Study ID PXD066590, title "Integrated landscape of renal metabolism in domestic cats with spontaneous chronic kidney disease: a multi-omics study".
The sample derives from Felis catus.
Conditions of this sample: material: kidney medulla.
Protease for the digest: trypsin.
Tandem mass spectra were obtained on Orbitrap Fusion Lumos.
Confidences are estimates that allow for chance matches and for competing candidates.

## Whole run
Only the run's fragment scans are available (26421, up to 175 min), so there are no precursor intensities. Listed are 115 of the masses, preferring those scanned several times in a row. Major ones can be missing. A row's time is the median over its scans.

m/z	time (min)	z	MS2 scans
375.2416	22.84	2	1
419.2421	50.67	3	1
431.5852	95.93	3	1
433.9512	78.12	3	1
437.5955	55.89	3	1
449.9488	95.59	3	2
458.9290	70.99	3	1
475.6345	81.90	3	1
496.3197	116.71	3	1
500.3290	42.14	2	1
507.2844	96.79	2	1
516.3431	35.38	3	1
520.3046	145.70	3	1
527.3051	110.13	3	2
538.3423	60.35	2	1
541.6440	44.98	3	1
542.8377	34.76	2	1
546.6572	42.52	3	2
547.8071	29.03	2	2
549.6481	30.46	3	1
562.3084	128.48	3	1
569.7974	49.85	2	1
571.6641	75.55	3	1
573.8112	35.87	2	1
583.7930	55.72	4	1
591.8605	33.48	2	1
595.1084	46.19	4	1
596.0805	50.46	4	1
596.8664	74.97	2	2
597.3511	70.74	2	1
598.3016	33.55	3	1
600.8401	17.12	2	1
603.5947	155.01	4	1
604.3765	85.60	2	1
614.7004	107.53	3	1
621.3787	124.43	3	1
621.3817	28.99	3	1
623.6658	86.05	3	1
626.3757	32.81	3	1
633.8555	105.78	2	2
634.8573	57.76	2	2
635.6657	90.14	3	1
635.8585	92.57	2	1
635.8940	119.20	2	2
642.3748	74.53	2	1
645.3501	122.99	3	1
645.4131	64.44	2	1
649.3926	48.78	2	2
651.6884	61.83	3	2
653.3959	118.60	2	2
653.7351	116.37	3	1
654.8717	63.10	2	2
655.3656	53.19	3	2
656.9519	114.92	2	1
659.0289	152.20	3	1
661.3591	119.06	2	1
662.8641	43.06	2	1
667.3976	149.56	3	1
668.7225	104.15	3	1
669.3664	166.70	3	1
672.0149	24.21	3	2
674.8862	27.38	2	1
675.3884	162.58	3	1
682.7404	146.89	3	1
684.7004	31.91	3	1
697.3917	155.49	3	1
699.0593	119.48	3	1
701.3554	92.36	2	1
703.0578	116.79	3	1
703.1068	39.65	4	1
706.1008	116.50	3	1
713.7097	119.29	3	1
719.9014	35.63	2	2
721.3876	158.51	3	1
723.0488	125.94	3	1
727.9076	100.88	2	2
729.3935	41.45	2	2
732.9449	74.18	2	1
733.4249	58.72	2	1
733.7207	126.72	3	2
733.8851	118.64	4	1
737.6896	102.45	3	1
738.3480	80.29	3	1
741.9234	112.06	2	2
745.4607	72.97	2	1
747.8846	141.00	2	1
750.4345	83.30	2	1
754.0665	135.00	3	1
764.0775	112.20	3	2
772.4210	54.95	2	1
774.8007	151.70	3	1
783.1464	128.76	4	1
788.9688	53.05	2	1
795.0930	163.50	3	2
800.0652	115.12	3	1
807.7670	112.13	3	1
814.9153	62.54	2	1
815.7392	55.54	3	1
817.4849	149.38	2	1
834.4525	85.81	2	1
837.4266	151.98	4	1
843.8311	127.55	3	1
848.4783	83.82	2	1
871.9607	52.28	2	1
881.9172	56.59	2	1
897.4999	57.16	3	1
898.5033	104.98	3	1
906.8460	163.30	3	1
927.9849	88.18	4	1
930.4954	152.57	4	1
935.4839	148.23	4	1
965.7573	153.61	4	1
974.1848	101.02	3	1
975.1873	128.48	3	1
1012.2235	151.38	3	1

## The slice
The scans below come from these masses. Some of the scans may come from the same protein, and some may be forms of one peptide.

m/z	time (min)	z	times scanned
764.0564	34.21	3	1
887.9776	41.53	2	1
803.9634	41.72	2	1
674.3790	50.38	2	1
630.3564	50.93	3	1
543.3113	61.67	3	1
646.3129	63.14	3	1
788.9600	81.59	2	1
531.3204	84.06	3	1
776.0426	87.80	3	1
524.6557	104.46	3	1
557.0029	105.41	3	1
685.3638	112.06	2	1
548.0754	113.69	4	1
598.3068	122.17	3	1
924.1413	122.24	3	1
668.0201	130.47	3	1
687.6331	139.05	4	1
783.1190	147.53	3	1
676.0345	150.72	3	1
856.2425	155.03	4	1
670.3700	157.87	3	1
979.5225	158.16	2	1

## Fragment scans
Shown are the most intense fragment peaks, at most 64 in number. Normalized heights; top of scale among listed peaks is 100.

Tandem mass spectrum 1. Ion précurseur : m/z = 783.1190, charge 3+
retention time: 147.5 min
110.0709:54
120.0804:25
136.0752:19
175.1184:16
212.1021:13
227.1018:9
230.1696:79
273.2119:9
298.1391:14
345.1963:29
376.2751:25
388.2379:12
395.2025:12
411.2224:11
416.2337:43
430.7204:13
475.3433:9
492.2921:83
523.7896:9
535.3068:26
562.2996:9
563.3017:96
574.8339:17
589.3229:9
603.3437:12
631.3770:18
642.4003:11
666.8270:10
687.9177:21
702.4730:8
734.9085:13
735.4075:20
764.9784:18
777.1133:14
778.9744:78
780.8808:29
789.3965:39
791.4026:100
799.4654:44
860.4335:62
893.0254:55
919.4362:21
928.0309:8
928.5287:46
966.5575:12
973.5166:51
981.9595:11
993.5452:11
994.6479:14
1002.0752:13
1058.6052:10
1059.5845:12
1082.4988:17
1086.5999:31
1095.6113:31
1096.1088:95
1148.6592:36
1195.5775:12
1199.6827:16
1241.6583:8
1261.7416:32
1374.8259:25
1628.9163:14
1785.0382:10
Fragment ions:
mz,ion
791.4026,y7
563.3017,b3
492.2921,y4
230.1696,tag ion
778.9744,b10^2
860.4335,b6
893.0254,y14^2
973.5166,b7
928.5287,b13^2
416.2337,b2
789.3965,b5
1148.6592,y8
1261.7416,y9
1086.5999,b8
345.1963,b1
535.3068,a3
120.0804,immonium F
1374.8259,y10
687.9177,y10^2
631.3770,y9^2
574.8339,y8^2
175.1184,y1
1199.6827,b9
777.1133,precursor-18^3
298.1391,int PEA
1002.0752,y16^2
388.2379,a2
966.5575,y15^2
411.2224,int PEAI
1058.6052,b15^2
1785.0382,y14
227.1018,int PE
Ranked matches:
  (tmt)-DAFPEAIIIK(tmt)PSDIFGR, 99%

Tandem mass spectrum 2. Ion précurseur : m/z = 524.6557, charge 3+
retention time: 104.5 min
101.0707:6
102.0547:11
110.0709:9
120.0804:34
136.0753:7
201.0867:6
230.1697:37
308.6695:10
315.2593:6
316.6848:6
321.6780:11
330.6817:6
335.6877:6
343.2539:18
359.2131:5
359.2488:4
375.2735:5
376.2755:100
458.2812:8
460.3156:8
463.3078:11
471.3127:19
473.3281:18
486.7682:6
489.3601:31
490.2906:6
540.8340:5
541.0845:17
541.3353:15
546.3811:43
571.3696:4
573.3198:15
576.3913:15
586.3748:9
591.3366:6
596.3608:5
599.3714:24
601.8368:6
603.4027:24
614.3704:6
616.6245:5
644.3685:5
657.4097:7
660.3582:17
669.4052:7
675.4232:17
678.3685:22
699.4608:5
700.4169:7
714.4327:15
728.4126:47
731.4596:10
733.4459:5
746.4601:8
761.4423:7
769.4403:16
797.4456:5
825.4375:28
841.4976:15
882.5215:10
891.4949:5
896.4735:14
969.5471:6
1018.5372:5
Fragment ions:
mz,ion
376.2755,y1
728.4126,b4
230.1697,tag ion
489.3601,y2
603.4027,y3
599.3714,b3
471.3127,b2
343.2539,b1
714.4327,y4-17
841.4976,b5
102.0547,immonium E
731.4596,y4
586.3748,y3-17
700.4169,a4
101.0707,immonium Q
315.2593,a1
969.5471,b6
359.2488,y1-17
Ranked matches:
  (tmt)-LQQELQNLK(tmt), 99%

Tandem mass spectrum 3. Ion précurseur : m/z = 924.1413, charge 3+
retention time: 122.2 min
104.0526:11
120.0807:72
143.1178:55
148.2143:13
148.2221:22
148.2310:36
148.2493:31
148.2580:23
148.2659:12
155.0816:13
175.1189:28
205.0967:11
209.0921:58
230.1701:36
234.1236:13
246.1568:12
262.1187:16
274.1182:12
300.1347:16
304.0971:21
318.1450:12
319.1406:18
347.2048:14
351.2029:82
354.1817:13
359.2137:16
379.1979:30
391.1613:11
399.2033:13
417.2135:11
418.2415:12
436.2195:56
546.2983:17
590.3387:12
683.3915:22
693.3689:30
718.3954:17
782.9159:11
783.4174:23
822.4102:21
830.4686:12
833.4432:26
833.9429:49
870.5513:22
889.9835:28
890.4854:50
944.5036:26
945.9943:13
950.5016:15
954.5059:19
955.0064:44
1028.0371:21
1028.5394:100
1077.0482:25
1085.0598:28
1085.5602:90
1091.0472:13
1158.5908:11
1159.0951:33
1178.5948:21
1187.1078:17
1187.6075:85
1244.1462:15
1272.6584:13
Fragment ions: no ion series assigned
Ranked matches: not identified

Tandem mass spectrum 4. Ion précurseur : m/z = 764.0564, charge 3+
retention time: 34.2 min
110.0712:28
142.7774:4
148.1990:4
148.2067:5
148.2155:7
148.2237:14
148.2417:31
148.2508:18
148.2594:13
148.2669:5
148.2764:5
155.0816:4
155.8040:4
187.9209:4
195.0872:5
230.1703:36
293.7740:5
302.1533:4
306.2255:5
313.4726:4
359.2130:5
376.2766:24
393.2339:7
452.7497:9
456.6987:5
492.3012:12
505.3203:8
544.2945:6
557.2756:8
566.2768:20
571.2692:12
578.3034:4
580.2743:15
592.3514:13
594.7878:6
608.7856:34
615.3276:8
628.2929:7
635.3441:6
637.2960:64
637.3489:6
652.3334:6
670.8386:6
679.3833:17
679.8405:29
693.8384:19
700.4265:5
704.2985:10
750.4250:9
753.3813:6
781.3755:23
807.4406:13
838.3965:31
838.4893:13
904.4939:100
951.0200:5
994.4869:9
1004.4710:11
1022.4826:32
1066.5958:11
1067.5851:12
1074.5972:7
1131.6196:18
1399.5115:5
Fragment ions:
mz,ion
904.4939,y7
637.2960,b10^2
230.1703,tag ion
608.7856,b9^2
1022.4826,b7
838.3965,b5
110.0712,immonium H
376.2766,y1
781.3755,b4
693.8384,b11^2
1131.6196,y10
679.3833,y4
580.2743,b8^2
807.4406,y6
592.3514,y3
492.3012,b2
571.2692,b8-18^2
1004.4710,b7-18
452.7497,y7^2
994.4869,a7
750.4250,y5
505.3203,y2
1074.5972,y9
393.2339,b1
628.2929,b10-18^2
652.3334,b3
753.3813,a4
195.0872,int HG
155.0816,int GP
Ranked matches:
  (tmt)-YVC(cam)EGPSHGGLPGASSEK(tmt), 99%

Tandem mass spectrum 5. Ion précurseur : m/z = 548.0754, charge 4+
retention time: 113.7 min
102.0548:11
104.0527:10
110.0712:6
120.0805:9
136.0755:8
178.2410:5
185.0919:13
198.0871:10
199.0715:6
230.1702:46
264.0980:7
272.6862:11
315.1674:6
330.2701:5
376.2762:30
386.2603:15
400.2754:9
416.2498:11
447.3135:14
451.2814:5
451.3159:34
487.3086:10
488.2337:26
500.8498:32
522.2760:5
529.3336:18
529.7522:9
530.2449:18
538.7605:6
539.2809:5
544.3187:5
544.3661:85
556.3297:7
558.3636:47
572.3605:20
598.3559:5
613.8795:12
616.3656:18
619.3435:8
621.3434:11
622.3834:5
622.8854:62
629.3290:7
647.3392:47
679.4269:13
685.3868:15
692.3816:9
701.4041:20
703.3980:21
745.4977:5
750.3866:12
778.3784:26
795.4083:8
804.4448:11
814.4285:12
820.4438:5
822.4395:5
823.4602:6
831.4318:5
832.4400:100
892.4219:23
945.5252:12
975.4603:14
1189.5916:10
Fragment ions:
mz,ion
832.4400,b5
544.3661,y3
622.8854,y7^2
558.3636,y6^2
230.1702,tag ion
451.3159,y4^2
500.8498,y5^2
376.2762,y1
703.3980,b4
701.4041,int EDVK(tmt)
572.3605,int DVK(tmt)
616.3656,b3
529.3336,b2
685.3868,b4-18
447.3135,y2
679.4269,y8^2
814.4285,b5-18
613.8795,y7-18^2
945.5252,b6
804.4448,a5
416.2498,b1
272.6862,y3^2
102.0548,immonium E
1189.5916,b8
823.4602,b10^2
598.3559,b3-18
Ranked matches:
  (tmt)-WLSSEIEDVK(tmt)PAK(tmt), 99%

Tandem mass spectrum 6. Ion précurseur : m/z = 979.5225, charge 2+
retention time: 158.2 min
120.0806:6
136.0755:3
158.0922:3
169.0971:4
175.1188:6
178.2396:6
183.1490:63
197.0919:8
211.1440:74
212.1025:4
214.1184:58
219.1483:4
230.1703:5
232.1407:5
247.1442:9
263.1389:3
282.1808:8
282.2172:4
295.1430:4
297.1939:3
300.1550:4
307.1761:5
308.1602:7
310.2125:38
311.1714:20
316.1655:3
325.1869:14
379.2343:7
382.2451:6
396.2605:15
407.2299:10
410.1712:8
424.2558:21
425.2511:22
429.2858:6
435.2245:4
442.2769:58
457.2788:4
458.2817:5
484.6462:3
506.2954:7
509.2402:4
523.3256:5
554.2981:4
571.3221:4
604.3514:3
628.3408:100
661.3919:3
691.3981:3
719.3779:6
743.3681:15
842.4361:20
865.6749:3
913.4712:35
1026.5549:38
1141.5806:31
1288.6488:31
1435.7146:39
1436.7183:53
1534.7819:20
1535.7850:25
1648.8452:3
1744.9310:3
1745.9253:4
Fragment ions:
mz,ion
628.3408,y6
211.1440,int PI
183.1490,int PI-28
214.1184,b2
442.2769,y4
1436.7183,y13+i
1435.7146,y13
310.2125,int PIV
1026.5549,y10
913.4712,y9
1288.6488,y12
1141.5806,y11
1535.7850,y14+i
425.2511,y4-17
424.2558,b4
842.4361,y8
1534.7819,y14
311.1714,b3
396.2605,a4
743.3681,y7
325.1869,int NPI
407.2299,b4-17
247.1442,int VF
410.1712,int FFD
197.0919,b2-17
506.2954,b5-17
175.1188,y1
719.3779,int PIVFFD
120.0806,immonium F
523.3256,b5
232.1407,y2
457.2788,int PIVF
554.2981,y5-17
1745.9253,y16+i
212.1025,int NP
571.3221,y5
509.2402,int VFFD
295.1430,int FF
219.1483,int VF-28
300.1550,int DIA
1744.9310,y16
604.3514,int PIVFF
158.0922,y1-17
Ranked matches:
  VNPIVFFDIAVDGEPLGR, 99%

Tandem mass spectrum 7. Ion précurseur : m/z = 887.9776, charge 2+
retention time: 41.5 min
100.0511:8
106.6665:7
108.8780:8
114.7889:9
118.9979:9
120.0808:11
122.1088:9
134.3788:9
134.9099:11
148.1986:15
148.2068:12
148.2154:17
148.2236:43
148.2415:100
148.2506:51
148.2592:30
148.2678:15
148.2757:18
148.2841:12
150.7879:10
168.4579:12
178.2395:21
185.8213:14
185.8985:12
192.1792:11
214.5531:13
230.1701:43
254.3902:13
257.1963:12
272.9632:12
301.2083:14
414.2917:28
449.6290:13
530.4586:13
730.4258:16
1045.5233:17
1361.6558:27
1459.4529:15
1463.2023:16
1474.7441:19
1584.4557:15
Fragment ions:
mz,ion
230.1701,tag ion
414.2917,b2
1361.6558,y13
1474.7441,y14
1045.5233,y9
730.4258,b6
301.2083,b1
Ranked matches:
  (tmt)-ALASSAPNLQTETSR, 60%
  something else, 40%

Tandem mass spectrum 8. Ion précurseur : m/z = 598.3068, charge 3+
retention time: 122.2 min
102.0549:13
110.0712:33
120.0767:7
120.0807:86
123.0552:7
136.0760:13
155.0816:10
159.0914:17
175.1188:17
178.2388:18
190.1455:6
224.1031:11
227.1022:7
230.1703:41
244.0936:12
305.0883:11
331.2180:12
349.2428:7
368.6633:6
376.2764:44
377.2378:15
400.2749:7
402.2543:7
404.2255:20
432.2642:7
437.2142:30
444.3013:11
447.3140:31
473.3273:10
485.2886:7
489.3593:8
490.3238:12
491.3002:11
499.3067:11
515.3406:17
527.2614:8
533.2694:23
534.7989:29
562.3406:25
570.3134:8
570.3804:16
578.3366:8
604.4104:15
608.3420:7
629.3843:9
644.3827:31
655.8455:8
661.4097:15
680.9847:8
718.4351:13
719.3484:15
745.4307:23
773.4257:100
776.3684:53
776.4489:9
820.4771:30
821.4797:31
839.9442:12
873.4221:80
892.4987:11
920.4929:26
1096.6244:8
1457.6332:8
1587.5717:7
Fragment ions:
mz,ion
773.4257,b5
120.0807,immonium F
873.4221,y8
776.3684,y7
230.1703,tag ion
644.3827,b4
437.2142,y8^2
920.4929,b6
745.4307,a5
533.2694,y5
404.2255,y4
175.1188,y1
515.3406,b3
159.0914,immonium W
719.3484,y6
102.0549,immonium E
331.2180,b1
444.3013,b2
892.4987,a6
155.0816,int PG
Ranked matches:
  (tmt)-TLAEEFPGWEAASR, 99%

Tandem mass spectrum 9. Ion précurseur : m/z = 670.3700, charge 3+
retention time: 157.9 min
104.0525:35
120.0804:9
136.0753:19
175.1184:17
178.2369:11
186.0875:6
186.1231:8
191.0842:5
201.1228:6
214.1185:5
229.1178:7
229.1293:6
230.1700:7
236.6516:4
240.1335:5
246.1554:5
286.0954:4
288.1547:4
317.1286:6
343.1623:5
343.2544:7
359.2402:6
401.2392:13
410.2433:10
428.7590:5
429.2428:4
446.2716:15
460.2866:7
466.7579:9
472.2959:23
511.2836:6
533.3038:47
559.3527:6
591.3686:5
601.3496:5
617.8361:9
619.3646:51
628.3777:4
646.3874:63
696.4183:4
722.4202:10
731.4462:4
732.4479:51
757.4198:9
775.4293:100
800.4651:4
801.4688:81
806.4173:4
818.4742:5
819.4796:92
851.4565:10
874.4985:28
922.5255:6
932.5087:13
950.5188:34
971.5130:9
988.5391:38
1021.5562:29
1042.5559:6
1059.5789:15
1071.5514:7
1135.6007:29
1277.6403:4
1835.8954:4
Fragment ions:
mz,ion
775.4293,y7
819.4796,b5
801.4688,b5-18
646.3874,y6
732.4479,b4
619.3646,b3
533.3038,y5
988.5391,y9
104.0525,immonium M
950.5188,b6
1021.5562,b7
1135.6007,b8
874.4985,y8
472.2959,b2
175.1184,y1
1059.5789,y10
446.2716,y4
401.2392,int LSSL
932.5087,b6-18
120.0804,immonium F
757.4198,y7-18
971.5130,y9-17
186.1231,int NV-28
343.2544,b1
230.1700,tag ion
229.1178,int VE
1042.5559,y10-17
922.5255,a6
186.0875,int AN
359.2402,y3
201.1228,int LS
317.1286,int MAN
229.1293,y2-17
246.1554,y2
214.1185,int NV
591.3686,a3
343.1623,int NVE
601.3496,b3-18
429.2428,y4-17
1277.6403,y12
628.3777,y6-18
288.1547,int LSS
Ranked matches:
  (tmt)-LEFLSMANVELSSLAR, 99%

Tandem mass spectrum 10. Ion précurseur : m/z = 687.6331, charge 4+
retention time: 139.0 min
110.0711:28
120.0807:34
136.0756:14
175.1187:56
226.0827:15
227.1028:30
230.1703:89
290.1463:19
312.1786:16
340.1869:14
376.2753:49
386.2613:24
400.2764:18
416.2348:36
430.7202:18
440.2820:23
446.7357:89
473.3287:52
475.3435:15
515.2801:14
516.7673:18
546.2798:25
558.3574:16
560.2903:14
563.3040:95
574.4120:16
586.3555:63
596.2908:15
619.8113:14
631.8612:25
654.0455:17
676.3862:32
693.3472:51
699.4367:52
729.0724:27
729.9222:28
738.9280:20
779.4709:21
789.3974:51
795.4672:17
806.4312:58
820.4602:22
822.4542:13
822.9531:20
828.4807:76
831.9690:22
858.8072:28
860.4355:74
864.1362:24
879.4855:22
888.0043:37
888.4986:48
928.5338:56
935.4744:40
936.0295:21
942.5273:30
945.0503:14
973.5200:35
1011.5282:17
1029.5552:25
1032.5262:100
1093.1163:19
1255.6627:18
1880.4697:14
Relative to scan 1, the neutral mass is about 400.17 Da heavier. The peaks in common include that scan's b2, b3, b5, b6, b7, b13^2 and y1. Shifted by that mass, divided by the ion's charge: scan 1's y10^2 to 888.0043 (y13^2 here), y14^2 to 1093.1163 (y17^2 here).
Fragment ions:
mz,ion
563.3040,b3
446.7357,y7^2
230.1703,tag ion
860.4355,b6
928.5338,b13^2
175.1187,y1
789.3974,b5
888.4986,y13^2+i
888.0043,y13^2
416.2348,b2
973.5200,b7
120.0807,immonium F
729.0724,y17^3
879.4855,y13-17^2
936.0295,y14-17^2
822.9531,y12-17^2
1093.1163,y17^2
290.1463,y2
596.2908,y10^2
822.4542,y12-18^2
Ranked matches:
  (tmt)-DAFPEAIIIK(tmt)PSDIFGREDR, 90%

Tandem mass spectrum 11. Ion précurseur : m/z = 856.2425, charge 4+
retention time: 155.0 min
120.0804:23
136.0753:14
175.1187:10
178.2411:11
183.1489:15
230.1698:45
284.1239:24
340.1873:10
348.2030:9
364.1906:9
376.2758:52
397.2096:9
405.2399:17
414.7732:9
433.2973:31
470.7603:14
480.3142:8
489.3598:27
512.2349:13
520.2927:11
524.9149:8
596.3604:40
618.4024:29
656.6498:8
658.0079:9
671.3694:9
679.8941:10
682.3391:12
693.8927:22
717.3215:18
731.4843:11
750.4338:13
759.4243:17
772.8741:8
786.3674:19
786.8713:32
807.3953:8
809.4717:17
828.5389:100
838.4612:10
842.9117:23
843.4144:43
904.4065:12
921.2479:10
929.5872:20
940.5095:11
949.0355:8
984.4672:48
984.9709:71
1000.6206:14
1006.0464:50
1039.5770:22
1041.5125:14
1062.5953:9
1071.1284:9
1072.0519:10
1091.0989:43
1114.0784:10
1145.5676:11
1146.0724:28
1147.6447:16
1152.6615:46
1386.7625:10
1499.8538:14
Fragment ions:
mz,ion
828.5389,y5
376.2758,y1
1006.0464,b16^2
1152.6615,b8
230.1698,tag ion
1091.0989,b18^2
618.4024,y3
489.3598,y2
1039.5770,b7
693.8927,b10^2
929.5872,y6
405.2399,b5^2
809.4717,b5
1147.6447,b19^2
1000.6206,y7
1499.8538,b11
470.7603,b6^2
512.2349,int PGLED
750.4338,b11^2
940.5095,b6
520.2927,b7^2
731.4843,y4
340.1873,int PLE
414.7732,y5^2
397.2096,int PGLE
348.2030,int LPH
1062.5953,b17^2
480.3142,b2
Ranked matches:
  (tmt)-LHITDMVLPHLPGLEDLGIQATPLELK(tmt), 99%

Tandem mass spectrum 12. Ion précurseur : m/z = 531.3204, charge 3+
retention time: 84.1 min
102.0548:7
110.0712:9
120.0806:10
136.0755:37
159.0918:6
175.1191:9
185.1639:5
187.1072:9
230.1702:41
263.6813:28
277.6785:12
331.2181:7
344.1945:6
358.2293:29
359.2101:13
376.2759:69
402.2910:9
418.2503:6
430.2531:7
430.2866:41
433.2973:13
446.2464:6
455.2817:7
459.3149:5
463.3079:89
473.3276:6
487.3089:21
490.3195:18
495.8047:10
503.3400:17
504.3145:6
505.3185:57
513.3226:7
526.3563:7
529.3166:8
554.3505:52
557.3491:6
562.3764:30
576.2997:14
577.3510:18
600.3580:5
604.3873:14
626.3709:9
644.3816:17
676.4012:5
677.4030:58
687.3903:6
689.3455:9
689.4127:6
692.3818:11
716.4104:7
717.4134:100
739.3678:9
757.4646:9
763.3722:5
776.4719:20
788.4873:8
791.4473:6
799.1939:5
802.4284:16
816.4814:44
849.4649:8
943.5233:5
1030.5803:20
Fragment ions:
mz,ion
717.4134,b4
463.3079,y2
376.2759,y1
677.4030,y4
554.3505,b3
816.4814,b5
230.1702,tag ion
136.0755,immonium Y
562.3764,y3
358.2293,b1
1030.5803,b7
776.4719,y5
187.1072,int VS
788.4873,a5
455.2817,b2
526.3563,a3
Ranked matches:
  (tmt)-QPVYVVDVSK(tmt), 99%

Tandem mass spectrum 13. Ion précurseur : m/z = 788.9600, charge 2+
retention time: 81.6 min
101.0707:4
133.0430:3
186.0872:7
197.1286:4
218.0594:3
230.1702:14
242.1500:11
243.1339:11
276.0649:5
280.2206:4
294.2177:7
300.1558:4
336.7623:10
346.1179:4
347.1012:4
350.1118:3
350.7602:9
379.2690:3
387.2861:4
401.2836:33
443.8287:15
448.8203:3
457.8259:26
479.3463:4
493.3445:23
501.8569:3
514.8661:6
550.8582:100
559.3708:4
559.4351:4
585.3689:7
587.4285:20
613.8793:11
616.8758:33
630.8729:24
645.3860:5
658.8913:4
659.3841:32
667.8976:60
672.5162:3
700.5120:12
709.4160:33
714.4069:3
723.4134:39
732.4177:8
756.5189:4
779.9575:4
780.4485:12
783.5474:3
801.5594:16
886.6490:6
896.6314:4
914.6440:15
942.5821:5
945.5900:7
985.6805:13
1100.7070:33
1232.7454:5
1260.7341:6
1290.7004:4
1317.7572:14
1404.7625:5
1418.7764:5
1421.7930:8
Fragment ions:
mz,ion
550.8582,b6^2
723.4134,b9^2
1100.7070,b6
659.3841,b8^2
630.8729,b7^2
493.3445,b5^2
587.4285,b1
801.5594,b3
914.6440,b4
230.1702,tag ion
1317.7572,b8
985.6805,b5
780.4485,precursor-17^2
700.5120,b2
243.1339,y2-17
242.1500,y2-18
186.0872,int GQ
1260.7341,b7
886.6490,a4
1232.7454,a7
276.0649,int DC(cam)
559.4351,a1
346.1179,int C(cam)GQ
347.1012,int ADC(cam)
779.9575,precursor-18^2
896.6314,b4-18
300.1558,y3-17
101.0707,immonium Q
714.4069,b9-18^2
672.5162,a2
218.0594,int C(cam)G
783.5474,b3-18
133.0430,immonium C(cam)
Ranked matches:
  (tmt)-K(tmt)ITIADC(cam)GQI, 99%

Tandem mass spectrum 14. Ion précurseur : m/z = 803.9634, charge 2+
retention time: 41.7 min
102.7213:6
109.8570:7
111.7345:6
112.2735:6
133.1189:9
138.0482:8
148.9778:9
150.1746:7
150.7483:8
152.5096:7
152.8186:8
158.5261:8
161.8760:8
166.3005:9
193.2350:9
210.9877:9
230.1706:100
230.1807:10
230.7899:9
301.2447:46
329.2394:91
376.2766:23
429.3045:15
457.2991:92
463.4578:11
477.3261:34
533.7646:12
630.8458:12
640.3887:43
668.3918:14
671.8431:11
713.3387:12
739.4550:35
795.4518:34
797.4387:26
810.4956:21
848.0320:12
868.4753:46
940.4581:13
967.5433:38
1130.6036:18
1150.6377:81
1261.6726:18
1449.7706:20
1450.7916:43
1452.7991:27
Fragment ions:
mz,ion
230.1706,tag ion
457.2991,b2
329.2394,b1
1150.6377,y8
868.4753,b6
301.2447,a1
640.3887,y3
967.5433,b7
739.4550,y4
795.4518,precursor-17^2
477.3261,y2
797.4387,b5
376.2766,y1
810.4956,y5
1261.6726,y9-17
1130.6036,b8
429.3045,a2
668.3918,b4
630.8458,y9-18^2
Ranked matches:
  (tmt)-VQPNEAVYTK(tmt), 99%

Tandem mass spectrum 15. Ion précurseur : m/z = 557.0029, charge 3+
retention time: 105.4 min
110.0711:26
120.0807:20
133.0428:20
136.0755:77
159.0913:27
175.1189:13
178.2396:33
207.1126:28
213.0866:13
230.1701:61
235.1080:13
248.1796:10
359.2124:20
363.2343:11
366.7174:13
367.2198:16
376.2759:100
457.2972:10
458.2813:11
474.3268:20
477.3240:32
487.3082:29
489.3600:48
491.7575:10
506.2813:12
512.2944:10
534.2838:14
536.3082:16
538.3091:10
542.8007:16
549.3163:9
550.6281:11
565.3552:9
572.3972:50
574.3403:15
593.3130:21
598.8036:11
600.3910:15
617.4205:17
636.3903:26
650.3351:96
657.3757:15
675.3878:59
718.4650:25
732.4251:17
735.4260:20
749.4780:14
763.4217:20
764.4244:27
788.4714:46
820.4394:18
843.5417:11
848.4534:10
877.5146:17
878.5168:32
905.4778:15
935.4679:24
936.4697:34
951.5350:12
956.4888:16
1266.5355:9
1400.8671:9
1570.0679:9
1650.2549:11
Fragment ions:
mz,ion
376.2759,y1
136.0755,immonium Y
230.1701,tag ion
675.3878,b5
489.3600,y2
788.4714,b6
487.3082,b3
718.4650,y4
617.4205,y3
657.3757,b5-18
600.3910,y3-17
574.3403,b4
951.5350,b7
Ranked matches:
  (tmt)-SIGSTIYTQLK(tmt), 99%

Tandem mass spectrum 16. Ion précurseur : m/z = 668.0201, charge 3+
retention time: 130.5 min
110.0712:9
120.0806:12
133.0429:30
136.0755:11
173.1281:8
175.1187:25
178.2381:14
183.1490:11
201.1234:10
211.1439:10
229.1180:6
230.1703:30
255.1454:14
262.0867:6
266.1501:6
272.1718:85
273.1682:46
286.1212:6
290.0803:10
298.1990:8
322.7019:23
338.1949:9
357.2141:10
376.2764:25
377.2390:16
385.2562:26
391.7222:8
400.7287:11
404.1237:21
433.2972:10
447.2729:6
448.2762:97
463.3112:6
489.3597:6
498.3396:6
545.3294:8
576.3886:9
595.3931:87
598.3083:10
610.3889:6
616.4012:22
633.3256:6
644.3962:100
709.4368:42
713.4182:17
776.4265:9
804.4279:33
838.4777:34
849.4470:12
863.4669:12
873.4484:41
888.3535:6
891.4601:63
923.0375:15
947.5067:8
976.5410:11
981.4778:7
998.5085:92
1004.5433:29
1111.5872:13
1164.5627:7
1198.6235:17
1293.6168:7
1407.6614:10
Fragment ions:
mz,ion
644.3962,b4
448.2762,b2
998.5085,y8
595.3931,y5
272.1718,y2
891.4601,b6
709.4368,y6
873.4484,b6-18
838.4777,y7
804.4279,b5
230.1703,tag ion
133.0429,immonium C(cam)
1004.5433,b7
385.2562,y3
175.1187,y1
616.4012,a4
404.1237,int C(cam)EN
1198.6235,y10
377.2390,b1
255.1454,y2-17
1111.5872,y9
863.4669,a6
120.0806,immonium F
183.1490,int PI-28
1407.6614,b10
201.1234,int SI
290.0803,int C(cam)E
211.1439,int PI
298.1990,y5^2
545.3294,b3
173.1281,int SI-28
1293.6168,b9
981.4778,y8-17
262.0867,int C(cam)E-28
498.3396,y4
Ranked matches:
  (tmt)-FAPVC(cam)SIC(cam)ENPIIPR, 99%

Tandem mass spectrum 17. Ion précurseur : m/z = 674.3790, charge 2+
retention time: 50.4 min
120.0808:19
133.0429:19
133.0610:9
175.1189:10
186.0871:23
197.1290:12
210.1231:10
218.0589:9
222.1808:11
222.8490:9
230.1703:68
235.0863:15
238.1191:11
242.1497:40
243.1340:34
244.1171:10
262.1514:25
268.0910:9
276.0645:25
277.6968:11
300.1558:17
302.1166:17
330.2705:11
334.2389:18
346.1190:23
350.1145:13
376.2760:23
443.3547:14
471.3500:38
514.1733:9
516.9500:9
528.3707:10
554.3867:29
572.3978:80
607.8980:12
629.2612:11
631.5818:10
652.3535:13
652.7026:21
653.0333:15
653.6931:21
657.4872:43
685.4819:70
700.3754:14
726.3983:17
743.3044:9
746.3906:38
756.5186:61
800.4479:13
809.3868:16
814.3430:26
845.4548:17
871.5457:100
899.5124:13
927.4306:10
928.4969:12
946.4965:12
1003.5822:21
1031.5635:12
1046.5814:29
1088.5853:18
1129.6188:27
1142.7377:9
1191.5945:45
Relative to scan 13, the neutral mass is about 229.16 Da lighter. Shifted by that mass: scan 13's b2 to 471.3500, b3 to 572.3978, b4 to 685.4819, b5 to 756.5186, b6 to 871.5457.
Fragment ions:
mz,ion
871.5457,b6
572.3978,b3
685.4819,b4
230.1703,tag ion
756.5186,b5
657.4872,a4
242.1497,y2-18
471.3500,b2
243.1340,y2-17
554.3867,b3-18
346.1190,int C(cam)GQ
133.0429,immonium C(cam)
300.1558,y3-17
443.3547,a2
330.2705,a1
Ranked matches:
  K(tmt)ITIADC(cam)GQI, 95%

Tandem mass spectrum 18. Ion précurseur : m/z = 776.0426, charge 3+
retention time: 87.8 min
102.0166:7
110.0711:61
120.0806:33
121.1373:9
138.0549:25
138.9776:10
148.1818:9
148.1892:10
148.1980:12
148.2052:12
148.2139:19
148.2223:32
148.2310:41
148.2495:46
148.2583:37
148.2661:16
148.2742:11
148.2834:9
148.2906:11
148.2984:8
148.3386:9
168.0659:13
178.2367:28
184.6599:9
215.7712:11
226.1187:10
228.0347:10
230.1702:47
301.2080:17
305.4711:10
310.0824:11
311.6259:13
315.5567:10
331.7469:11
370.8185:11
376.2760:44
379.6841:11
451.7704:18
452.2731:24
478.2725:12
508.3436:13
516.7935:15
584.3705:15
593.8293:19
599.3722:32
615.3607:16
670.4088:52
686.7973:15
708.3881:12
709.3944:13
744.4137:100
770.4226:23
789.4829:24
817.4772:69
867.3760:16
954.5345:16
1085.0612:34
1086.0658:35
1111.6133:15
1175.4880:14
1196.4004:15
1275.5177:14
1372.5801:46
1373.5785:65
Fragment ions:
mz,ion
817.4772,b6
1373.5785,y11+i
110.0711,immonium H
670.4088,b5
230.1702,tag ion
1372.5801,y11
120.0806,immonium F
599.3722,b4
789.4829,a6
301.2080,b1
954.5345,b7
867.3760,y7
686.7973,y11^2
1275.5177,y10
Ranked matches:
  (tmt)-ALGQAFHPTC(cam)FTC(cam)VTC(cam)AR, 90%

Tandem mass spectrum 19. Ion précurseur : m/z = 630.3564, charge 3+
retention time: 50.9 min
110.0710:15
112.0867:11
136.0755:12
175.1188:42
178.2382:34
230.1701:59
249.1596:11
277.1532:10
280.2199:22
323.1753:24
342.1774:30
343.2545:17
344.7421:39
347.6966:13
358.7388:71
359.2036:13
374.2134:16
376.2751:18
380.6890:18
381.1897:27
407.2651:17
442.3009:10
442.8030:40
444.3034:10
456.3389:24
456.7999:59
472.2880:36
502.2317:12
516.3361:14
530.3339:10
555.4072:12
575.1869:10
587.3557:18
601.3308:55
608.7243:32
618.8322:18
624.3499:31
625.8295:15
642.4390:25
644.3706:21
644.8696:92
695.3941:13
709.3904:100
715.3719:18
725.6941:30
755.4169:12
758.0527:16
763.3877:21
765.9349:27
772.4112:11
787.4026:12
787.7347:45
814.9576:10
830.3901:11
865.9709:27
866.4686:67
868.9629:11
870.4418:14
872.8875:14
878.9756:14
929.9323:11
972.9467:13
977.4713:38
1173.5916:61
Fragment ions:
mz,ion
709.3904,b8^2
644.8696,b7^2
358.7388,b2^2
1173.5916,y10
230.1701,tag ion
456.7999,b4^2
601.3308,y5
175.1188,y1
977.4713,y8
472.2880,y4
624.3499,precursor-18^3
342.1774,y3-17
765.9349,b9^2
587.3557,b6^2
407.2651,b3^2
359.2036,y3
112.0867,immonium R-17
530.3339,b5^2
Ranked matches:
  (tmt)-K(tmt)EPVFNDELPSR, 99%

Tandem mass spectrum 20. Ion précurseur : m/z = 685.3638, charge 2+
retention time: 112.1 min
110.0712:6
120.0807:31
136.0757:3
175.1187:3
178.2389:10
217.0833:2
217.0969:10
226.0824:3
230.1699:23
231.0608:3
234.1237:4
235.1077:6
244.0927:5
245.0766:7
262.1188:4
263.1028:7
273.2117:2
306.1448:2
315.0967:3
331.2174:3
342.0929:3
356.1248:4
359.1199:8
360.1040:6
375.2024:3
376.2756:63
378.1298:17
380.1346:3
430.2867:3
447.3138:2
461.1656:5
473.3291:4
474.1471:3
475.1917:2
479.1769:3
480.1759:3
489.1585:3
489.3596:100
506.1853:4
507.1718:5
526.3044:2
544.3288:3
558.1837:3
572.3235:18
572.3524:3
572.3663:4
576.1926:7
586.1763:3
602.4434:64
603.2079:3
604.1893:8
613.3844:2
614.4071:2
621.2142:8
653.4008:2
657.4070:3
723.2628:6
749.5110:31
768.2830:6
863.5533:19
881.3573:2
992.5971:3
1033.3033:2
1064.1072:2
Fragment ions:
mz,ion
489.3596,y2
602.4434,y3
376.2756,y1
120.0807,immonium F
749.5110,y4
230.1699,tag ion
863.5533,y5
378.1298,b3
621.2142,b5
604.1893,b5-17
359.1199,int DEN
245.0766,int DE
263.1028,b2
360.1040,int DDE
768.2830,b6
235.1077,a2
507.1718,b4
244.0927,int EN
262.1188,int NF
506.1853,int DENF
234.1237,int NF-28
226.0824,int EN-18
342.0929,int DDE-18
479.1769,a4
231.0608,int DD
992.5971,y6
603.2079,b5-18
474.1471,int DDEN
489.1585,b4-18
375.2024,int NFI
217.0833,int DE-28
Ranked matches:
  FDDENFILK(tmt), 99%

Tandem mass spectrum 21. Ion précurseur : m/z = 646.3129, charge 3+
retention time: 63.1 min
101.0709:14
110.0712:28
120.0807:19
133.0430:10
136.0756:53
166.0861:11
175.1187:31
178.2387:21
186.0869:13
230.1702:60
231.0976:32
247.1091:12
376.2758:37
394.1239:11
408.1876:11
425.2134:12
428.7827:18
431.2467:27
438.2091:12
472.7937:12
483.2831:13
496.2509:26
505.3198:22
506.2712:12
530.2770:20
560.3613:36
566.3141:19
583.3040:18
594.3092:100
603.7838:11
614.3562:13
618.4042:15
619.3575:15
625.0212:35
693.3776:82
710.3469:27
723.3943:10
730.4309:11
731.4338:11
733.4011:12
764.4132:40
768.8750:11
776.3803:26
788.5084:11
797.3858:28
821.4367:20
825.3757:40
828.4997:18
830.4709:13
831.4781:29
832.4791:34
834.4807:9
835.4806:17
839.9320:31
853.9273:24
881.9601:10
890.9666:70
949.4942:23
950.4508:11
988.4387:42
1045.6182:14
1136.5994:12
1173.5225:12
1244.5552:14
Fragment ions:
mz,ion
594.3092,b3
693.3776,b4
230.1702,tag ion
136.0756,immonium Y
988.4387,y8
764.4132,b5
825.3757,y7
175.1187,y1
710.3469,y6
431.2467,b2
496.2509,y4
949.4942,b7
821.4367,b6
566.3141,a3
101.0709,immonium Q
1244.5552,y11
425.2134,y3
1173.5225,y10
394.1239,int YDD
408.1876,y3-17
Ranked matches:
  (tmt)-NSYVAGQYDDVASYR, 99%

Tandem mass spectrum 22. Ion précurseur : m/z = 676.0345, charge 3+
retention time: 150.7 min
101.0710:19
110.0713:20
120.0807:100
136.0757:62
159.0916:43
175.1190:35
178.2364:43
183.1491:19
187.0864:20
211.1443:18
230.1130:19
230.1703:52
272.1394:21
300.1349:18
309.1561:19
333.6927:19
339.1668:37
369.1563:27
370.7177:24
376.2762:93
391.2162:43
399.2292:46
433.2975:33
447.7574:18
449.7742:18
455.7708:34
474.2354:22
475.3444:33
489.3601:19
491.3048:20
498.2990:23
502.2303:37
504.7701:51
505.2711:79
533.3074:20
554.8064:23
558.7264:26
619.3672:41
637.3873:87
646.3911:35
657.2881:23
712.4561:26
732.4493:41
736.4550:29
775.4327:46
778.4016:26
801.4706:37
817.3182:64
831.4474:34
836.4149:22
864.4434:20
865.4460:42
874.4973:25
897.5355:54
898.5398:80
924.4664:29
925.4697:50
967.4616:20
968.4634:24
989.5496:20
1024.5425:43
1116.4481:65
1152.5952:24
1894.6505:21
Fragment ions:
mz,ion
120.0807,immonium F
230.1703,tag ion
775.4327,y7
732.4493,b4
619.3672,b3
801.4706,b5-18
646.3911,y6
175.1190,y1
874.4973,y8
533.3074,y5
Ranked matches:
  (tmt)-LEFLSM(ox)ANVELSSLAR as its M+1 isotope, 90%

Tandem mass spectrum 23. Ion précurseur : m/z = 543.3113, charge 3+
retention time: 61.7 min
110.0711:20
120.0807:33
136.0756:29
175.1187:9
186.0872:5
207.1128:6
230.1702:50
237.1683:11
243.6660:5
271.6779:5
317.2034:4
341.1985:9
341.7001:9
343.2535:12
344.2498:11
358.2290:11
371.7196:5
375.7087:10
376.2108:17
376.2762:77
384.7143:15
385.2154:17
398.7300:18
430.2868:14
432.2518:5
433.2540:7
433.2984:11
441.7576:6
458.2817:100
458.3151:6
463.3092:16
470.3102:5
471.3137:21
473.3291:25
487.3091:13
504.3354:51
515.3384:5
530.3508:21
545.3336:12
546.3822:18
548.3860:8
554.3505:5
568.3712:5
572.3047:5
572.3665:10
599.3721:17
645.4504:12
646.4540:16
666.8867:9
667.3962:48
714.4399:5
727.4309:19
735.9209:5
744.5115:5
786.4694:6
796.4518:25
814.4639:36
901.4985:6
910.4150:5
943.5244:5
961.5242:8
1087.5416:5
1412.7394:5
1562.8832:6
Fragment ions:
mz,ion
376.2762,y1
504.3354,y2
230.1702,tag ion
667.3962,y3
814.4639,b6
120.0807,immonium F
136.0756,immonium Y
796.4518,b6-18
471.3137,b2
727.4309,b5
599.3721,b4
487.3091,y2-17
358.2290,b1
961.5242,b7
786.4694,a6
901.4985,y5
186.0872,int GQ
943.5244,b7-18
Ranked matches:
  (tmt)-QLAGQSFYQK(tmt), 99%

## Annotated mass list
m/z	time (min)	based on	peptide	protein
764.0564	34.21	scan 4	(tmt)-YVC(cam)EGPSHGGLPGASSEK(tmt)	NFKB1
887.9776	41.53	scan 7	(tmt)-ALASSAPNLQTETSR (uncertain)	PROM2, if the peptide is right
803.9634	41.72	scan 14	(tmt)-VQPNEAVYTK(tmt)	G6PD
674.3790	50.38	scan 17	K(tmt)ITIADC(cam)GQI	PPIA
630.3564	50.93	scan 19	(tmt)-K(tmt)EPVFNDELPSR	Flavin-containing monooxygenase (A0ABI7WA93)
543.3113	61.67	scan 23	(tmt)-QLAGQSFYQK(tmt)	FBLIM1
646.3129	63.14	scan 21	(tmt)-NSYVAGQYDDVASYR	G6PD
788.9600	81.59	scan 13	(tmt)-K(tmt)ITIADC(cam)GQI	PPIA
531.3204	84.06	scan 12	(tmt)-QPVYVVDVSK(tmt)	NDUFA9
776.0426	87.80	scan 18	(tmt)-ALGQAFHPTC(cam)FTC(cam)VTC(cam)AR	FBLIM1
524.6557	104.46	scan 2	(tmt)-LQQELQNLK(tmt)	PROM2
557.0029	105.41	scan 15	(tmt)-SIGSTIYTQLK(tmt)	PROM2
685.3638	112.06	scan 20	FDDENFILK(tmt)	PPIA
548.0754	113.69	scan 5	(tmt)-WLSSEIEDVK(tmt)PAK(tmt)	NDUFA9
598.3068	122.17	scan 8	(tmt)-TLAEEFPGWEAASR	PROM2
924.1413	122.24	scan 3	unlabelled	-
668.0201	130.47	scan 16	(tmt)-FAPVC(cam)SIC(cam)ENPIIPR	FBLIM1
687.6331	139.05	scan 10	(tmt)-DAFPEAIIIK(tmt)PSDIFGREDR	NDUFA9
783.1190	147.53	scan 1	(tmt)-DAFPEAIIIK(tmt)PSDIFGR	NDUFA9
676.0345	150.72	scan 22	(tmt)-LEFLSM(ox)ANVELSSLAR as its M+1 isotope	ANP32E
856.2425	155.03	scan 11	(tmt)-LHITDMVLPHLPGLEDLGIQATPLELK(tmt)	NDUFA9
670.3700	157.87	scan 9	(tmt)-LEFLSMANVELSSLAR	ANP32E
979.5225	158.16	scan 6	VNPIVFFDIAVDGEPLGR	PPIA

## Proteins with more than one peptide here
- Scans 1, 5, 10, 11 and 12: 5 peptides of NADH dehydrogenase [ubiquinone] 1 alpha subcomplex subunit 9, mitochondrial (NDUFA9, A0ABI7ZGA4). These scans cover residues 199-218, 244-253, 328-354 and 367-379 of its 383 residues.
- Scans 2, 8 and 15: 3 peptides of Prominin 2 (PROM2, A0ABI7XZV1). These scans cover residues 236-246, 389-402 and 584-592 of its 837 residues. Scan 7 may belong here too.
- Scans 6, 13, 17 and 20: 3 peptides of Peptidyl-prolyl cis-trans isomerase A (PPIA, Q8HXS3). These scans cover residues 2-19, 83-91 and 155-164 of its 164 residues.
- Scans 14 and 21: 2 peptides of Glucose-6-phosphate 1-dehydrogenase (G6PD, A0ABI7VT67). These scans cover residues 145-159 and 434-443 of its 691 residues.
- Scans 16, 18 and 23: 3 peptides of Filamin binding LIM protein 1 (FBLIM1, A0ABI8ANN9). These scans cover residues 329-338, 369-386 and 411-425 of its 485 residues.